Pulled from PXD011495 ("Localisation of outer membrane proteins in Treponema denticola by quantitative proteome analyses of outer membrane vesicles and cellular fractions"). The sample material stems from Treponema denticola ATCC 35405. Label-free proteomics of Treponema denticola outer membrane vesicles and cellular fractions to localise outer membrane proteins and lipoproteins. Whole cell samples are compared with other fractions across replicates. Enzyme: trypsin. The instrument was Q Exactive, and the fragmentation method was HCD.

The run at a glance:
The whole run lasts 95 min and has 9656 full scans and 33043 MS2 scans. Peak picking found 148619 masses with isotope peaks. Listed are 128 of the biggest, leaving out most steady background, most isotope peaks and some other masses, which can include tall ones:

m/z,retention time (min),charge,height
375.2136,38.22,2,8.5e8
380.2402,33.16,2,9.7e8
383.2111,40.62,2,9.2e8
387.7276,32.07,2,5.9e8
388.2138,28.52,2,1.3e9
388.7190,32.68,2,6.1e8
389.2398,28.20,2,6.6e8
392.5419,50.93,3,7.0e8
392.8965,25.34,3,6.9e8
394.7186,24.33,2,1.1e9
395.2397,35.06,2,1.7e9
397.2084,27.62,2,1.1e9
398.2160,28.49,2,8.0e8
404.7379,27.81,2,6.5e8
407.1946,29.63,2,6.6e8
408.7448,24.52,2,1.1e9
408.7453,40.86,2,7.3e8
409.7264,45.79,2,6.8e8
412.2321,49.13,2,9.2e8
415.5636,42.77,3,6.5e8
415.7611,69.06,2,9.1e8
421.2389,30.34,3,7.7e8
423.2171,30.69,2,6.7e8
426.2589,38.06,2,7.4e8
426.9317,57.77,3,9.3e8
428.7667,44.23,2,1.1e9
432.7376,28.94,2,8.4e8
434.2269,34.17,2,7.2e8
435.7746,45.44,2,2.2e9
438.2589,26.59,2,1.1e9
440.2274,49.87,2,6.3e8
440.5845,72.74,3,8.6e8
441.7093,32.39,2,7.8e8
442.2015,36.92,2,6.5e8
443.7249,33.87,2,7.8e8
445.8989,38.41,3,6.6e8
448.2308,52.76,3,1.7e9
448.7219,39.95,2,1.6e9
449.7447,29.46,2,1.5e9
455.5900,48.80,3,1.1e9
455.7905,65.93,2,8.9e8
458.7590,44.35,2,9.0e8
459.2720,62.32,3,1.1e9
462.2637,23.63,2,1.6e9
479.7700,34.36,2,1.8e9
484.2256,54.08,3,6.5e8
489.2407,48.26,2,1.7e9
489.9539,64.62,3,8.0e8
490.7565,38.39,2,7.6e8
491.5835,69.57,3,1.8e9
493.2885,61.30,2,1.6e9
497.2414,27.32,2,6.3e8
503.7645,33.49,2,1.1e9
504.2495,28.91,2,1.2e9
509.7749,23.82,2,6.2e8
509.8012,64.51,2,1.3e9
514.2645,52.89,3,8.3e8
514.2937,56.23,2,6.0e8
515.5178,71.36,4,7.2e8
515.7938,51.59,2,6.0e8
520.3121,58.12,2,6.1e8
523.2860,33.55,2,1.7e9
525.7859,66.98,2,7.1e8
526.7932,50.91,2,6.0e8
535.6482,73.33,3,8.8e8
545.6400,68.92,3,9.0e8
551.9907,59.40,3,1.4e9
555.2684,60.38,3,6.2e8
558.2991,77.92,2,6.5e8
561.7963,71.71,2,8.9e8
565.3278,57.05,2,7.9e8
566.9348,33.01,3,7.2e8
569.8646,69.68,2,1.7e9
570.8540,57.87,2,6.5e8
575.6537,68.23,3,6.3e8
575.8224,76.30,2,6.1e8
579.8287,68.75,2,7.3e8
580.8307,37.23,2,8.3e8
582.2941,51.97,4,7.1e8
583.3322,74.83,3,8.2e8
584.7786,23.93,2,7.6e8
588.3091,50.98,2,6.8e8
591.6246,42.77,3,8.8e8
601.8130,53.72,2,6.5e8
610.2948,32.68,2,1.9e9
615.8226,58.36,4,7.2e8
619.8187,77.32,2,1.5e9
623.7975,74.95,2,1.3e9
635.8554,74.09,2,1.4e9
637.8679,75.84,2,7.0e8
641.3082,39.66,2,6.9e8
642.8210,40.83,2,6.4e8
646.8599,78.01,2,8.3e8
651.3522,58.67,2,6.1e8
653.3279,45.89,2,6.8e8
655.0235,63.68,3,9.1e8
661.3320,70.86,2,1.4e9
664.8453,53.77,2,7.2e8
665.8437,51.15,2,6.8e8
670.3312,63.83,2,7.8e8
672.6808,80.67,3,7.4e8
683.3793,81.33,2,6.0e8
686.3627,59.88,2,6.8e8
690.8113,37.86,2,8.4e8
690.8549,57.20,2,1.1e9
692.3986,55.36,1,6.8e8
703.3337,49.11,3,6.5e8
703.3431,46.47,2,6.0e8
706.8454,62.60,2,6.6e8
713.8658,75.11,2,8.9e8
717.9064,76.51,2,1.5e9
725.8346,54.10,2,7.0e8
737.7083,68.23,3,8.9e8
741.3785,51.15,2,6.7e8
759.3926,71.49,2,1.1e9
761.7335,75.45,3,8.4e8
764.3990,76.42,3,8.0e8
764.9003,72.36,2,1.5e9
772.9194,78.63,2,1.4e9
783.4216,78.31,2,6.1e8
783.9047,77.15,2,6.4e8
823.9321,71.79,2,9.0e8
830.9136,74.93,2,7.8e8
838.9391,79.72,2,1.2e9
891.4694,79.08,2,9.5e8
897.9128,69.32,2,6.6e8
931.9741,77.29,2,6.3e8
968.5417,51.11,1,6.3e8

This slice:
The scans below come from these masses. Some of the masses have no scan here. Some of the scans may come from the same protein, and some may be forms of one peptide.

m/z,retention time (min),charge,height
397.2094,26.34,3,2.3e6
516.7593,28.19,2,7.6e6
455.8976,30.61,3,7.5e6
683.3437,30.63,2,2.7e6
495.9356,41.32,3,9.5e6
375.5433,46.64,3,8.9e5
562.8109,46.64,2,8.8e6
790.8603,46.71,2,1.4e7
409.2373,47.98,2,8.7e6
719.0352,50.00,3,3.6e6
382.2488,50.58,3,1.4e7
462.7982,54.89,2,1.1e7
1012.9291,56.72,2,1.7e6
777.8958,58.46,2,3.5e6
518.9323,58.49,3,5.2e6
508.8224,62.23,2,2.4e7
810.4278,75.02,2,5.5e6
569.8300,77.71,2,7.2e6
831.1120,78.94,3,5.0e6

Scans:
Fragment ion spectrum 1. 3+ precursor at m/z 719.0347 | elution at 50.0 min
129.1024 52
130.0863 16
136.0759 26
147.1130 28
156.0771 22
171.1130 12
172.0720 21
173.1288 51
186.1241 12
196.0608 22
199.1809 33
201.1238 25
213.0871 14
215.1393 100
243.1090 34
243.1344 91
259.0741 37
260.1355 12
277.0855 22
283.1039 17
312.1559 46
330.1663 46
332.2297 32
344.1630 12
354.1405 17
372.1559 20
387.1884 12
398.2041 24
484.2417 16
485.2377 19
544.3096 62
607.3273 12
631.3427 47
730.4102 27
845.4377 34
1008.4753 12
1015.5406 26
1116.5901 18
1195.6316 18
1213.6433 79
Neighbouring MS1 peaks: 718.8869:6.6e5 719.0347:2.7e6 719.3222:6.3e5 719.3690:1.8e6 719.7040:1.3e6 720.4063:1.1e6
Annotation: 147.11 y1 +K; 332.23 y3 +GK; 544.31 y5 +PD; 631.34 y6 +S; 730.41 y7 +V; 845.44 y8 +D; 1015.54 y10 +GL; 1116.59 y11 +T; 1213.64 y12 +P; 607.33 y12++; 243.13 b2 +IE; 330.17 b3 +S; 129.10 y1-H2O; 130.09 y1-NH3; 1195.63 y12-H2O; 312.16 b3-H2O; 215.14 a2; 171.11 int GL; 172.07 int GN; 173.13 int SI-CO; 186.12 int GK; 201.12 int SI; 213.09 int PD; 243.11 int NQ; 387.19 int TGLD; 398.20 int PDGK; 484.24 int PTGLD
First choice: IESIEAGNQPTGLDVSPDGKK 99%

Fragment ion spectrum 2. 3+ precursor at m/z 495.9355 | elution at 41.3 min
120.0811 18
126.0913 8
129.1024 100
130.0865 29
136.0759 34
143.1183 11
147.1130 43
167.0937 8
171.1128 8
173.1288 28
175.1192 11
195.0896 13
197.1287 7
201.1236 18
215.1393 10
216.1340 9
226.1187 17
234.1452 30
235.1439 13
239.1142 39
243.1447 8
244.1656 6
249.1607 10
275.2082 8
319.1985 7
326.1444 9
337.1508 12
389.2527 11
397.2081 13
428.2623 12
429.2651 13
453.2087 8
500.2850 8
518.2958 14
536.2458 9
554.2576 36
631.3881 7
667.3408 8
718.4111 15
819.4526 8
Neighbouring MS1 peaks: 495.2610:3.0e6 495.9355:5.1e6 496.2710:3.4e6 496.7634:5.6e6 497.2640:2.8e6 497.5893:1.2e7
Annotation: 147.11 y1 +K; 275.21 y2 +K; 389.25 y3 +N; 518.30 y4 +E; 718.41 y6 +SI; 819.45 y7 +T; 239.11 b2 +TH; 326.14 b3 +S; 554.26 b5 +LD; 667.34 b6 +L; 129.10 y1-H2O; 130.09 y1-NH3; 500.29 y4-H2O; 536.25 b5-H2O; 453.21 int HSLD
First choice: THSLDLTSIENKK 99%

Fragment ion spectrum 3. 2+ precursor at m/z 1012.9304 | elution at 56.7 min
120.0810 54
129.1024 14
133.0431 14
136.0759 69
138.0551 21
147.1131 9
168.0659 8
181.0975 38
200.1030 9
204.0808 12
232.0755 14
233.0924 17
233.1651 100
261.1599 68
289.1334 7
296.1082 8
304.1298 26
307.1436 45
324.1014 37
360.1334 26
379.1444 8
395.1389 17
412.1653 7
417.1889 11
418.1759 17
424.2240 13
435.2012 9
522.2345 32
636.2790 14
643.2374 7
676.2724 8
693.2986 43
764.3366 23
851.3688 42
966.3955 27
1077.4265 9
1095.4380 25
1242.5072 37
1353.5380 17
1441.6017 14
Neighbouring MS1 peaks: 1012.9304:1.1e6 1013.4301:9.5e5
Annotation: 147.11 y1 +K; 307.14 y2 +C(+57.02); 435.20 y3 +Q; 522.23 y4 +S; 636.28 y5 +N; 693.30 y6 +G; 764.34 y7 +A; 851.37 y8 +S; 966.40 y9 +D; 1095.44 y10 +E; 1242.51 y11 +F; 1441.60 y13 +AQ; 261.16 b2 +FI; 424.22 b3 +Y; 129.10 y1-H2O; 289.13 y2-H2O; 417.19 y3-H2O; 418.18 y3-NH3; 676.27 y6-NH3; 1077.43 y10-H2O; 1353.54 y12-NH3; 233.17 a2; 200.10 int AQ; 204.08 int C(+57.02)A-CO; 232.08 int C(+57.02)A; 296.11 int YC(+57.02)-CO; 324.10 int YC(+57.02); 360.13 int C(+57.02)AQ; 395.14 int YC(+57.02)A; 120.08 immonium F; 133.04 immonium C(cam); 136.08 immonium Y
First choice: FIYC(+57.02)AQFEDSAGNSQC(+57.02)K 99%

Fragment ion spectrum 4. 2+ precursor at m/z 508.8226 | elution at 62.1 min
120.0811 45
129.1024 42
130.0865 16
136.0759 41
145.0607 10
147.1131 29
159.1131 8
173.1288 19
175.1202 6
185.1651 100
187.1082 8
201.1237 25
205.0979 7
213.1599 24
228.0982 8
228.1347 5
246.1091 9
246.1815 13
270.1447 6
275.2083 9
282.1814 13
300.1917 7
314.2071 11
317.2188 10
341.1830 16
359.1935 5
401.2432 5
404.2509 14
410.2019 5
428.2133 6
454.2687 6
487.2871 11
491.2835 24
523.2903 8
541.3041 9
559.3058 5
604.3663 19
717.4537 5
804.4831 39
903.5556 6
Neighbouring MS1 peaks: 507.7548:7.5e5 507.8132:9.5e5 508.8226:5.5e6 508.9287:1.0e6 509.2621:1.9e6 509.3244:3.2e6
Annotation: 147.11 y1 +K; 246.18 y2 +V; 317.22 y3 +A; 404.25 y4 +S; 491.28 y5 +S; 604.37 y6 +L; 717.45 y7 +L; 804.48 y8 +S; 903.56 y9 +V; 213.16 b2 +IV; 300.19 b3 +S; 129.10 y1-H2O; 130.09 y1-NH3; 282.18 b3-H2O; 185.17 a2; 159.11 int VS-CO; 173.13 int SL-CO; 187.11 int VS; 201.12 int SL; 228.10 int SSA-H2O; 246.11 int SSA; 314.21 int SLL; 359.19 int LSSA; 401.24 int SLLS
First choice: IVSLLSSAVK 99%

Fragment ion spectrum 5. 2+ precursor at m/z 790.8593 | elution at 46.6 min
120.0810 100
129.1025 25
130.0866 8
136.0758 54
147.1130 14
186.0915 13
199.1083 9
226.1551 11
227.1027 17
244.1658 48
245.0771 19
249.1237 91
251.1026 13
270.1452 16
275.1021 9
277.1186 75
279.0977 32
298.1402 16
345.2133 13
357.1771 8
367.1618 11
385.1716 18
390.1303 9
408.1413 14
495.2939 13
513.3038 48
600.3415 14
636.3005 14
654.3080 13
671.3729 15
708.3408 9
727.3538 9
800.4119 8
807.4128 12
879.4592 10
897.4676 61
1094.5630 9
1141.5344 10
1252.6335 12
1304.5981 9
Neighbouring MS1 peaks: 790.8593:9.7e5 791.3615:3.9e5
Annotation: 147.11 y1 +K; 244.17 y2 +P; 345.21 y3 +T; 513.30 y5 +PA; 600.34 y6 +S; 671.37 y7 +A; 800.41 y8 +E; 897.47 y9 +P; 1141.53 y11 +DE; 1304.60 y12 +Y; 277.12 b2 +FE; 129.10 y1-H2O; 130.09 y1-NH3; 226.16 y2-H2O; 495.29 y5-H2O; 879.46 y9-H2O; 249.12 a2; 199.11 int TP; 227.10 int EP; 245.08 int DE; 251.10 int YD-CO; 270.15 int PAT; 279.10 int YD; 298.14 int PEA; 357.18 int SPAT; 385.17 int PEAS; 390.13 int EYD-H2O; 408.14 int EYD; 120.08 immonium F; 136.08 immonium Y
First choice: FEYDEPEASPATPK 99%

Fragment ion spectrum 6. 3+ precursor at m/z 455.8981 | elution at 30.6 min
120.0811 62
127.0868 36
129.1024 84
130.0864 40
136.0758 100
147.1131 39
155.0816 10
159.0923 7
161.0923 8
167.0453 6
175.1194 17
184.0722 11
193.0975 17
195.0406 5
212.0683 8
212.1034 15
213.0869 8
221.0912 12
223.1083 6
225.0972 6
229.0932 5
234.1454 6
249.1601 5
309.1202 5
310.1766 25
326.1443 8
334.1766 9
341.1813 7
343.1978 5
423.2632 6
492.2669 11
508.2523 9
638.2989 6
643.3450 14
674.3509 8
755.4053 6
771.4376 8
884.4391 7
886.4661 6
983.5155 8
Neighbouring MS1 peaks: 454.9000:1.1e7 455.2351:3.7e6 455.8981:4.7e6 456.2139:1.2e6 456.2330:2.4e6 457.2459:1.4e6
Annotation: 147.11 y1 +K; 310.18 y2 +Y; 423.26 y3 +L; 643.35 y5 +GY; 771.44 y6 +K; 886.47 y7 +D; 983.52 y8 +P; 492.27 y8++; 155.08 b2 +GP; 129.10 y1-H2O; 130.09 y1-NH3; 127.09 a2; 193.10 int GY-CO; 212.10 int PN; 213.09 int PD; 221.09 int GY; 229.09 int NN; 326.14 int PNN; 334.18 int GYL; 341.18 int PDK; 674.35 int PDKGYL; 136.08 immonium Y
First choice: GPNNPDKGYLYK 99%

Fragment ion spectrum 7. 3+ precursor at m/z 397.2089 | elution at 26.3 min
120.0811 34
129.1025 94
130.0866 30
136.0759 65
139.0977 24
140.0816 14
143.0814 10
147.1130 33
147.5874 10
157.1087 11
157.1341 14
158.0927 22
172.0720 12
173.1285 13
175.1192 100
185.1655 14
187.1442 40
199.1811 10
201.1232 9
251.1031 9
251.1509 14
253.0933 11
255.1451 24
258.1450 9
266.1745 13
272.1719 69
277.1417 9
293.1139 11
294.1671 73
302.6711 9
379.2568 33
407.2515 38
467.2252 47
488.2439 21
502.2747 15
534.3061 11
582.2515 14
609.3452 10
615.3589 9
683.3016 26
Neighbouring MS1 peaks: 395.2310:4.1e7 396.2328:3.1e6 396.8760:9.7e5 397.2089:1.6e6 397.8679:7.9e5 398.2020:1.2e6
Annotation: 175.12 y1 +R; 467.23 y3 +YE; 582.25 y4 +D; 683.30 y5 +T; 294.17 b2 +RH; 147.59 b2++; 407.25 b3 +I; 157.11 y1-H2O; 158.09 y1-NH3; 277.14 b2-NH3; 266.17 a2; 379.26 a3; 173.13 int VT-CO; 201.12 int VT; 251.15 int HI; 293.11 int YE; 136.08 immonium Y
First choice: RHIVTDYER selected as M+1 99%

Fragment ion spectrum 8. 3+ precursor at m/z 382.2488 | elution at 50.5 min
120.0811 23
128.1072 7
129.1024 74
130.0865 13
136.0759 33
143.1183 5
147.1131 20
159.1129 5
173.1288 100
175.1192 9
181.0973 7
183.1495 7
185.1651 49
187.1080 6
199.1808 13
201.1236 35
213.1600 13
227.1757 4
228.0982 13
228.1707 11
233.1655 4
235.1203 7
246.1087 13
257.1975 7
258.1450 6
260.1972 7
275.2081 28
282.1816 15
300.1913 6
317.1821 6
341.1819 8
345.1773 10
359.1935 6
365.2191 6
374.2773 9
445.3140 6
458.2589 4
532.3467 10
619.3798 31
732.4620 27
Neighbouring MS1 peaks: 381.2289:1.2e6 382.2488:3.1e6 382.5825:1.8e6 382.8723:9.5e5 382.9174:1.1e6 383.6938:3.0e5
Compared with scan 4, the neutral mass is about 128.09 Da heavier. Recurring here: scan 4's b2, b3 and y1. Moved by the same mass: that scan's y2 to 374.28 (y3 here), y3 to 445.31 (y4 here), y4 to 532.35 (y5 here), y5 to 619.38 (y6 here), y6 to 732.46 (y7 here).
Annotation: 147.11 y1 +K; 275.21 y2 +K; 374.28 y3 +V; 445.31 y4 +A; 532.35 y5 +S; 619.38 y6 +S; 732.46 y7 +L; 213.16 b2 +IV; 300.19 b3 +S; 129.10 y1-H2O; 130.09 y1-NH3; 257.20 y2-H2O; 282.18 b3-H2O; 185.17 a2; 228.10 int SSA-H2O; 246.11 int SSA; 258.15 int SAV; 345.18 int SSAV; 359.19 int LSSA
First choice: IVSLLSSAVKK 99%

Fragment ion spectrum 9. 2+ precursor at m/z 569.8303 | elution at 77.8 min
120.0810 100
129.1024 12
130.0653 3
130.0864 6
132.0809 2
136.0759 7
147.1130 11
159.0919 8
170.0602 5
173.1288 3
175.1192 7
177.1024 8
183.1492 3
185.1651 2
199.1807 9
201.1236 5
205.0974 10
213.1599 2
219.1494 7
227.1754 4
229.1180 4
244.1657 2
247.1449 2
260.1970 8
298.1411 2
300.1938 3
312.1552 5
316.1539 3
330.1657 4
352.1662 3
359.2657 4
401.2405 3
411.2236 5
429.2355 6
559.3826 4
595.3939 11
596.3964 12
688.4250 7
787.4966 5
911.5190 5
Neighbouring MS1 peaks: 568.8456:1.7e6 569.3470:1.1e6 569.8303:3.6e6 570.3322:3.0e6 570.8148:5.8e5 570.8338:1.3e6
Annotation: 147.11 y1 +K; 260.20 y2 +L; 359.27 y3 +V; 559.38 y5 +SL; 688.43 y6 +E; 787.50 y7 +V; 205.10 b2 +FG; 352.17 b3 +F; 129.10 y1-H2O; 130.09 y1-NH3; 177.10 a2; 173.13 int SL-CO; 185.17 int LV-CO; 201.12 int SL; 213.16 int LV; 219.15 int FV-CO; 229.12 int VE; 247.14 int FV; 300.19 int SLV; 312.16 int ESL-H2O; 330.17 int ESL; 429.24 int VESL; 120.08 immonium F
First choice: FGFVESLVLK 99%

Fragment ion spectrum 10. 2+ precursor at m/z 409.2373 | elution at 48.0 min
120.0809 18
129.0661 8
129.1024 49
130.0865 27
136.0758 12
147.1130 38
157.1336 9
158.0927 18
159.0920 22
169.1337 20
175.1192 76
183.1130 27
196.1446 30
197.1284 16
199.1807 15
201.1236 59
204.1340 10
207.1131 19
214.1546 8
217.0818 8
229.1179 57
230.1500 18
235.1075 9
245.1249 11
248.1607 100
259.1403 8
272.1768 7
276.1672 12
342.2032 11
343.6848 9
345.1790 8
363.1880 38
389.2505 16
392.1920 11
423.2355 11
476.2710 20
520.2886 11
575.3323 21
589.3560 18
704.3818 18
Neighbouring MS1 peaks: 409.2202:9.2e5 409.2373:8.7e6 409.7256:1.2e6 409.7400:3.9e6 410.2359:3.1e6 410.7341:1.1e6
Annotation: 147.11 y1 +K; 248.16 y2 +T; 363.19 y3 +D; 476.27 y4 +I; 589.36 y5 +I; 704.38 y6 +D; 229.12 b2 +LD; 342.20 b3 +I; 129.10 y1-H2O; 130.09 y1-NH3; 230.15 y2-H2O; 345.18 y3-H2O; 201.12 a2; 217.08 int DT
First choice: LDIIDTK 99%

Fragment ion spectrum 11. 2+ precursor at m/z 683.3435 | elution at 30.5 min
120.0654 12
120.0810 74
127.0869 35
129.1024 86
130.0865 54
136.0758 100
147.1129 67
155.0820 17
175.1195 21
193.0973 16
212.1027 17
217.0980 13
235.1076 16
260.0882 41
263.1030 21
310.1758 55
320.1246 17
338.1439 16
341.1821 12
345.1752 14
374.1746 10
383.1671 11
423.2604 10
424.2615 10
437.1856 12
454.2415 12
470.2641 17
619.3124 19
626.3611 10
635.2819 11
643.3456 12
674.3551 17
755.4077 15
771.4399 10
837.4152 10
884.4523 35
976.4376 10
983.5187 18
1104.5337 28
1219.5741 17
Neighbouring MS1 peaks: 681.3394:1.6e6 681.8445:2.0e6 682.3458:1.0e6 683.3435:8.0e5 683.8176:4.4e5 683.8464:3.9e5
Same neutral mass as scan 6, at another charge and at about the same time. The peaks in common include scan 6's b2, y1, y2, y3, y5, y6 and y8.
Annotation: 147.11 y1 +K; 310.18 y2 +Y; 423.26 y3 +L; 643.35 y5 +GY; 771.44 y6 +K; 983.52 y8 +PD; 155.08 b2 +GP; 383.17 b4 +NN; 1219.57 b11; 129.10 y1-H2O; 130.09 y1-NH3; 127.09 a2; 212.10 int PN; 341.18 int PDK; 674.36 int PDKGYL; 136.08 immonium Y
First choice: GPNNPDKGYLYK 99%

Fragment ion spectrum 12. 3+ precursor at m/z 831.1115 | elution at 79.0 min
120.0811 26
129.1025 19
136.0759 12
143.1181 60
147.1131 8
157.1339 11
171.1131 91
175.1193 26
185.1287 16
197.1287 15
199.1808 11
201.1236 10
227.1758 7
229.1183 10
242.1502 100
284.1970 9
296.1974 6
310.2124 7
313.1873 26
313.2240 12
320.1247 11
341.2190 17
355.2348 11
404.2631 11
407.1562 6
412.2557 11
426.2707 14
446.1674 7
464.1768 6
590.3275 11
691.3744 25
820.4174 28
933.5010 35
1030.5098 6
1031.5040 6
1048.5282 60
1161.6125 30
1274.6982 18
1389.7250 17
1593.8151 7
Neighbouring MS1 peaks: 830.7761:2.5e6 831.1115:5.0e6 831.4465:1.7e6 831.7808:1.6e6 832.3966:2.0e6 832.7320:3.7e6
Annotation: 175.12 y1 +R; 404.26 y3 +TK; 590.33 y5 +GE; 691.37 y6 +T; 820.42 y7 +E; 933.50 y8 +I; 1048.53 y9 +D; 1161.61 y10 +I; 1274.70 y11 +L; 1389.73 y12 +D; 1593.82 y14 +GF; 171.11 b2 +AV; 242.15 b3 +A; 341.22 b4 +V; 412.26 b5 +A; 1030.51 y9-H2O; 1031.50 y9-NH3; 143.12 a2; 313.22 a4; 157.13 int AL-CO; 185.13 int AL; 199.18 int LL-CO; 201.12 int LD-CO; 227.18 int LL; 229.12 int LD; 284.20 int VAL; 320.12 int GFD; 355.23 int AVAL; 407.16 int SGFD; 120.08 immonium F
First choice: AVAVALLDGSGFDLIDIETGETKR selected as M+1 99%

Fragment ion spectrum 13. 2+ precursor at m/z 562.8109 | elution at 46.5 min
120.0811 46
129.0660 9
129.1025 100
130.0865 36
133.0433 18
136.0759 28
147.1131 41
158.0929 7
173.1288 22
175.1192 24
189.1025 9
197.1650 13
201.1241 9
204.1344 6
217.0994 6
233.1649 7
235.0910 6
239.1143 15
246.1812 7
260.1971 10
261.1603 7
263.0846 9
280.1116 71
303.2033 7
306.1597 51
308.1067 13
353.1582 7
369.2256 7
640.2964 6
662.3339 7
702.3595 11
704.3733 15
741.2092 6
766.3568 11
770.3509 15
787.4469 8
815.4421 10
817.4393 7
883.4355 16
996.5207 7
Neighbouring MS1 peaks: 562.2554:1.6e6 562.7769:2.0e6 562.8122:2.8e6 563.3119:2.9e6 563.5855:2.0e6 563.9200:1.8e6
Annotation: 175.12 y1 +R; 306.16 y2 +M; 770.35 y6; 883.44 y7 +I; 996.52 y8 +L; 158.09 y1-NH3; 136.08 immonium Y
First choice: KLIYVSDMR 99%

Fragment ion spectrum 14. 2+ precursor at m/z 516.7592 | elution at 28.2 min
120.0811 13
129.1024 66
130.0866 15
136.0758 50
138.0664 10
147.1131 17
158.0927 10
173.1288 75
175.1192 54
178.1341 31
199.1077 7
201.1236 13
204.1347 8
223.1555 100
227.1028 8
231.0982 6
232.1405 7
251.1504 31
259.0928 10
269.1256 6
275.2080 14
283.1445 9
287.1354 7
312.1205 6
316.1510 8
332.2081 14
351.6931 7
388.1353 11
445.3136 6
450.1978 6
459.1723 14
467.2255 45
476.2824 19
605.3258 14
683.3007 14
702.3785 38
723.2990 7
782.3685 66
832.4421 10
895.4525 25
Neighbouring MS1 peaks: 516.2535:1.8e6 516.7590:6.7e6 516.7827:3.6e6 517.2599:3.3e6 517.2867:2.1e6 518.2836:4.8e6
Annotation: 175.12 y1 +R; 467.23 y3 +YE; 683.30 y5 +TD; 782.37 y6 +V; 895.45 y7 +I; 251.15 b2 +HI; 158.09 y1-NH3; 287.14 y2-NH3; 450.20 y3-NH3; 332.21 b3-H2O; 223.16 a2; 173.13 int VT-CO; 201.12 int VT; 316.15 int VTD; 136.08 immonium Y
First choice: HIVTDYER 99%

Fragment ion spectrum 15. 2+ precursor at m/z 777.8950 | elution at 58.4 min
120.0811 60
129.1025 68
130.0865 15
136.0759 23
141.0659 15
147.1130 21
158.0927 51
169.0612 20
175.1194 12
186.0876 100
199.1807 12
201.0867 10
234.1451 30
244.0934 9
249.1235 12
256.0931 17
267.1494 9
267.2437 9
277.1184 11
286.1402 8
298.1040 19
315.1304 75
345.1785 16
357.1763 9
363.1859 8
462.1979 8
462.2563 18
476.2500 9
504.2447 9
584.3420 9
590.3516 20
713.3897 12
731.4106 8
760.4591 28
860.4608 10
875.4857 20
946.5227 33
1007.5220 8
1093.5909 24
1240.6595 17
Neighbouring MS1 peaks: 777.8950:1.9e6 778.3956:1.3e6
Annotation: 147.11 y1 +K; 234.15 y2 +S; 363.19 y3 +E; 462.26 y4 +V; 590.35 y5 +K; 760.46 y7 +GL; 875.49 y8 +D; 946.52 y9 +A; 1093.59 y10 +F; 1240.66 y11 +F; 186.09 b2 +NA; 315.13 b3 +E; 462.20 b4 +F; 129.10 y1-H2O; 130.09 y1-NH3; 345.18 y3-H2O; 169.06 b2-NH3; 298.10 b3-NH3; 158.09 a2; 201.09 int AE; 244.09 int ADG; 249.12 int EF-CO; 277.12 int EF; 286.14 int DGL; 357.18 int ADGL; 120.08 immonium F
First choice: NAEFFADGLKVESK 99%

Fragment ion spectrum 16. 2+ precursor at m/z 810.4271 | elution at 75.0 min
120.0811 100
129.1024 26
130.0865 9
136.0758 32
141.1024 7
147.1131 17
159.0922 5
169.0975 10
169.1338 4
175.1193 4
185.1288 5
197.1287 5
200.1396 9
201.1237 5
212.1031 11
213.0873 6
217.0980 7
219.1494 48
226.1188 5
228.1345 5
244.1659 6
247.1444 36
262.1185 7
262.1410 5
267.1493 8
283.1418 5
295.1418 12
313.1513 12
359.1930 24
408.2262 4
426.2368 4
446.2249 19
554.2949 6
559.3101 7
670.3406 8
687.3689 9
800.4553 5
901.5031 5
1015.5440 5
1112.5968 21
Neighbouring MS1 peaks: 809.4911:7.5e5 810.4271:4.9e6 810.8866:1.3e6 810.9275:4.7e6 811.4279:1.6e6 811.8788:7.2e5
Annotation: 147.11 y1 +K; 262.14 y2 +D; 359.19 y3 +P; 446.22 y4 +S; 559.31 y5 +L; 687.37 y6 +Q; 800.46 y7 +I; 901.50 y8 +T; 1015.54 y9 +N; 1112.60 y10 +P; 247.14 b2 +VF; 129.10 y1-H2O; 130.09 y1-NH3; 670.34 y6-NH3; 219.15 a2; 201.12 int LS; 212.10 int NP; 213.09 int PD; 262.12 int FN; 295.14 int PNT-H2O; 313.15 int PNT; 426.24 int PNTI; 554.29 int PNTIQ; 120.08 immonium F
First choice: VFFNPNTIQLSPDK 99%

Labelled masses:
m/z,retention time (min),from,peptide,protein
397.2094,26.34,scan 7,RHIVTDYER selected as M+1,40-residue YVTN family beta-propeller (Q73NC8)
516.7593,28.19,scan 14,HIVTDYER,40-residue YVTN family beta-propeller (Q73NC8)
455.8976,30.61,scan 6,GPNNPDKGYLYK,40-residue YVTN family beta-propeller (Q73NC8)
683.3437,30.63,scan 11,GPNNPDKGYLYK,40-residue YVTN family beta-propeller (Q73NC8)
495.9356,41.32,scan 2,THSLDLTSIENKK,40-residue YVTN family beta-propeller (Q73NC8)
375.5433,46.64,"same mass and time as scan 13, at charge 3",KLIYVSDMR,40-residue YVTN family beta-propeller (Q73NC8)
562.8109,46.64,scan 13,KLIYVSDMR,40-residue YVTN family beta-propeller (Q73NC8)
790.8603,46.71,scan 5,FEYDEPEASPATPK,"Peptidase, M20/M25/M40 family (Q73RM0)"
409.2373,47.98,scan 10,LDIIDTK,40-residue YVTN family beta-propeller (Q73NC8)
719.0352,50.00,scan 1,IESIEAGNQPTGLDVSPDGKK,40-residue YVTN family beta-propeller (Q73NC8)
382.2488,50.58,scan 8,IVSLLSSAVKK,"Peptidase, M20/M25/M40 family (Q73RM0)"
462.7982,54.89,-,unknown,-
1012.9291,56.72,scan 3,FIYC(+57.02)AQFEDSAGNSQC(+57.02)K,40-residue YVTN family beta-propeller (Q73NC8)
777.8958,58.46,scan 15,NAEFFADGLKVESK,40-residue YVTN family beta-propeller (Q73NC8)
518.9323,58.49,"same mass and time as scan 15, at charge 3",NAEFFADGLKVESK,40-residue YVTN family beta-propeller (Q73NC8)
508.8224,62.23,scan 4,IVSLLSSAVK,"Peptidase, M20/M25/M40 family (Q73RM0)"
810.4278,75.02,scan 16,VFFNPNTIQLSPDK,40-residue YVTN family beta-propeller (Q73NC8)
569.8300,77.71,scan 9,FGFVESLVLK,40-residue YVTN family beta-propeller (Q73NC8)
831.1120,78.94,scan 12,AVAVALLDGSGFDLIDIETGETKR selected as M+1,40-residue YVTN family beta-propeller (Q73NC8)

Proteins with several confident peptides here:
- Scans 1, 2, 3, 6, 7, 9, 10, 11, 12, 13, 14, 15 and 16: 12 peptides of 40-residue YVTN family beta-propeller (TDE_1227, Q73NC8). These scans cover residues 54-67, 98-110, 144-167, 178-187, 276-292, 314-331, 351-364, 373-384, 391-397 and 402-422 of its 444 residues.
- Scans 4, 5 and 8: 3 peptides of Peptidase, M20/M25/M40 family (TDE_0068, Q73RM0). These scans cover residues 318-331 and 335-345 of its 411 residues.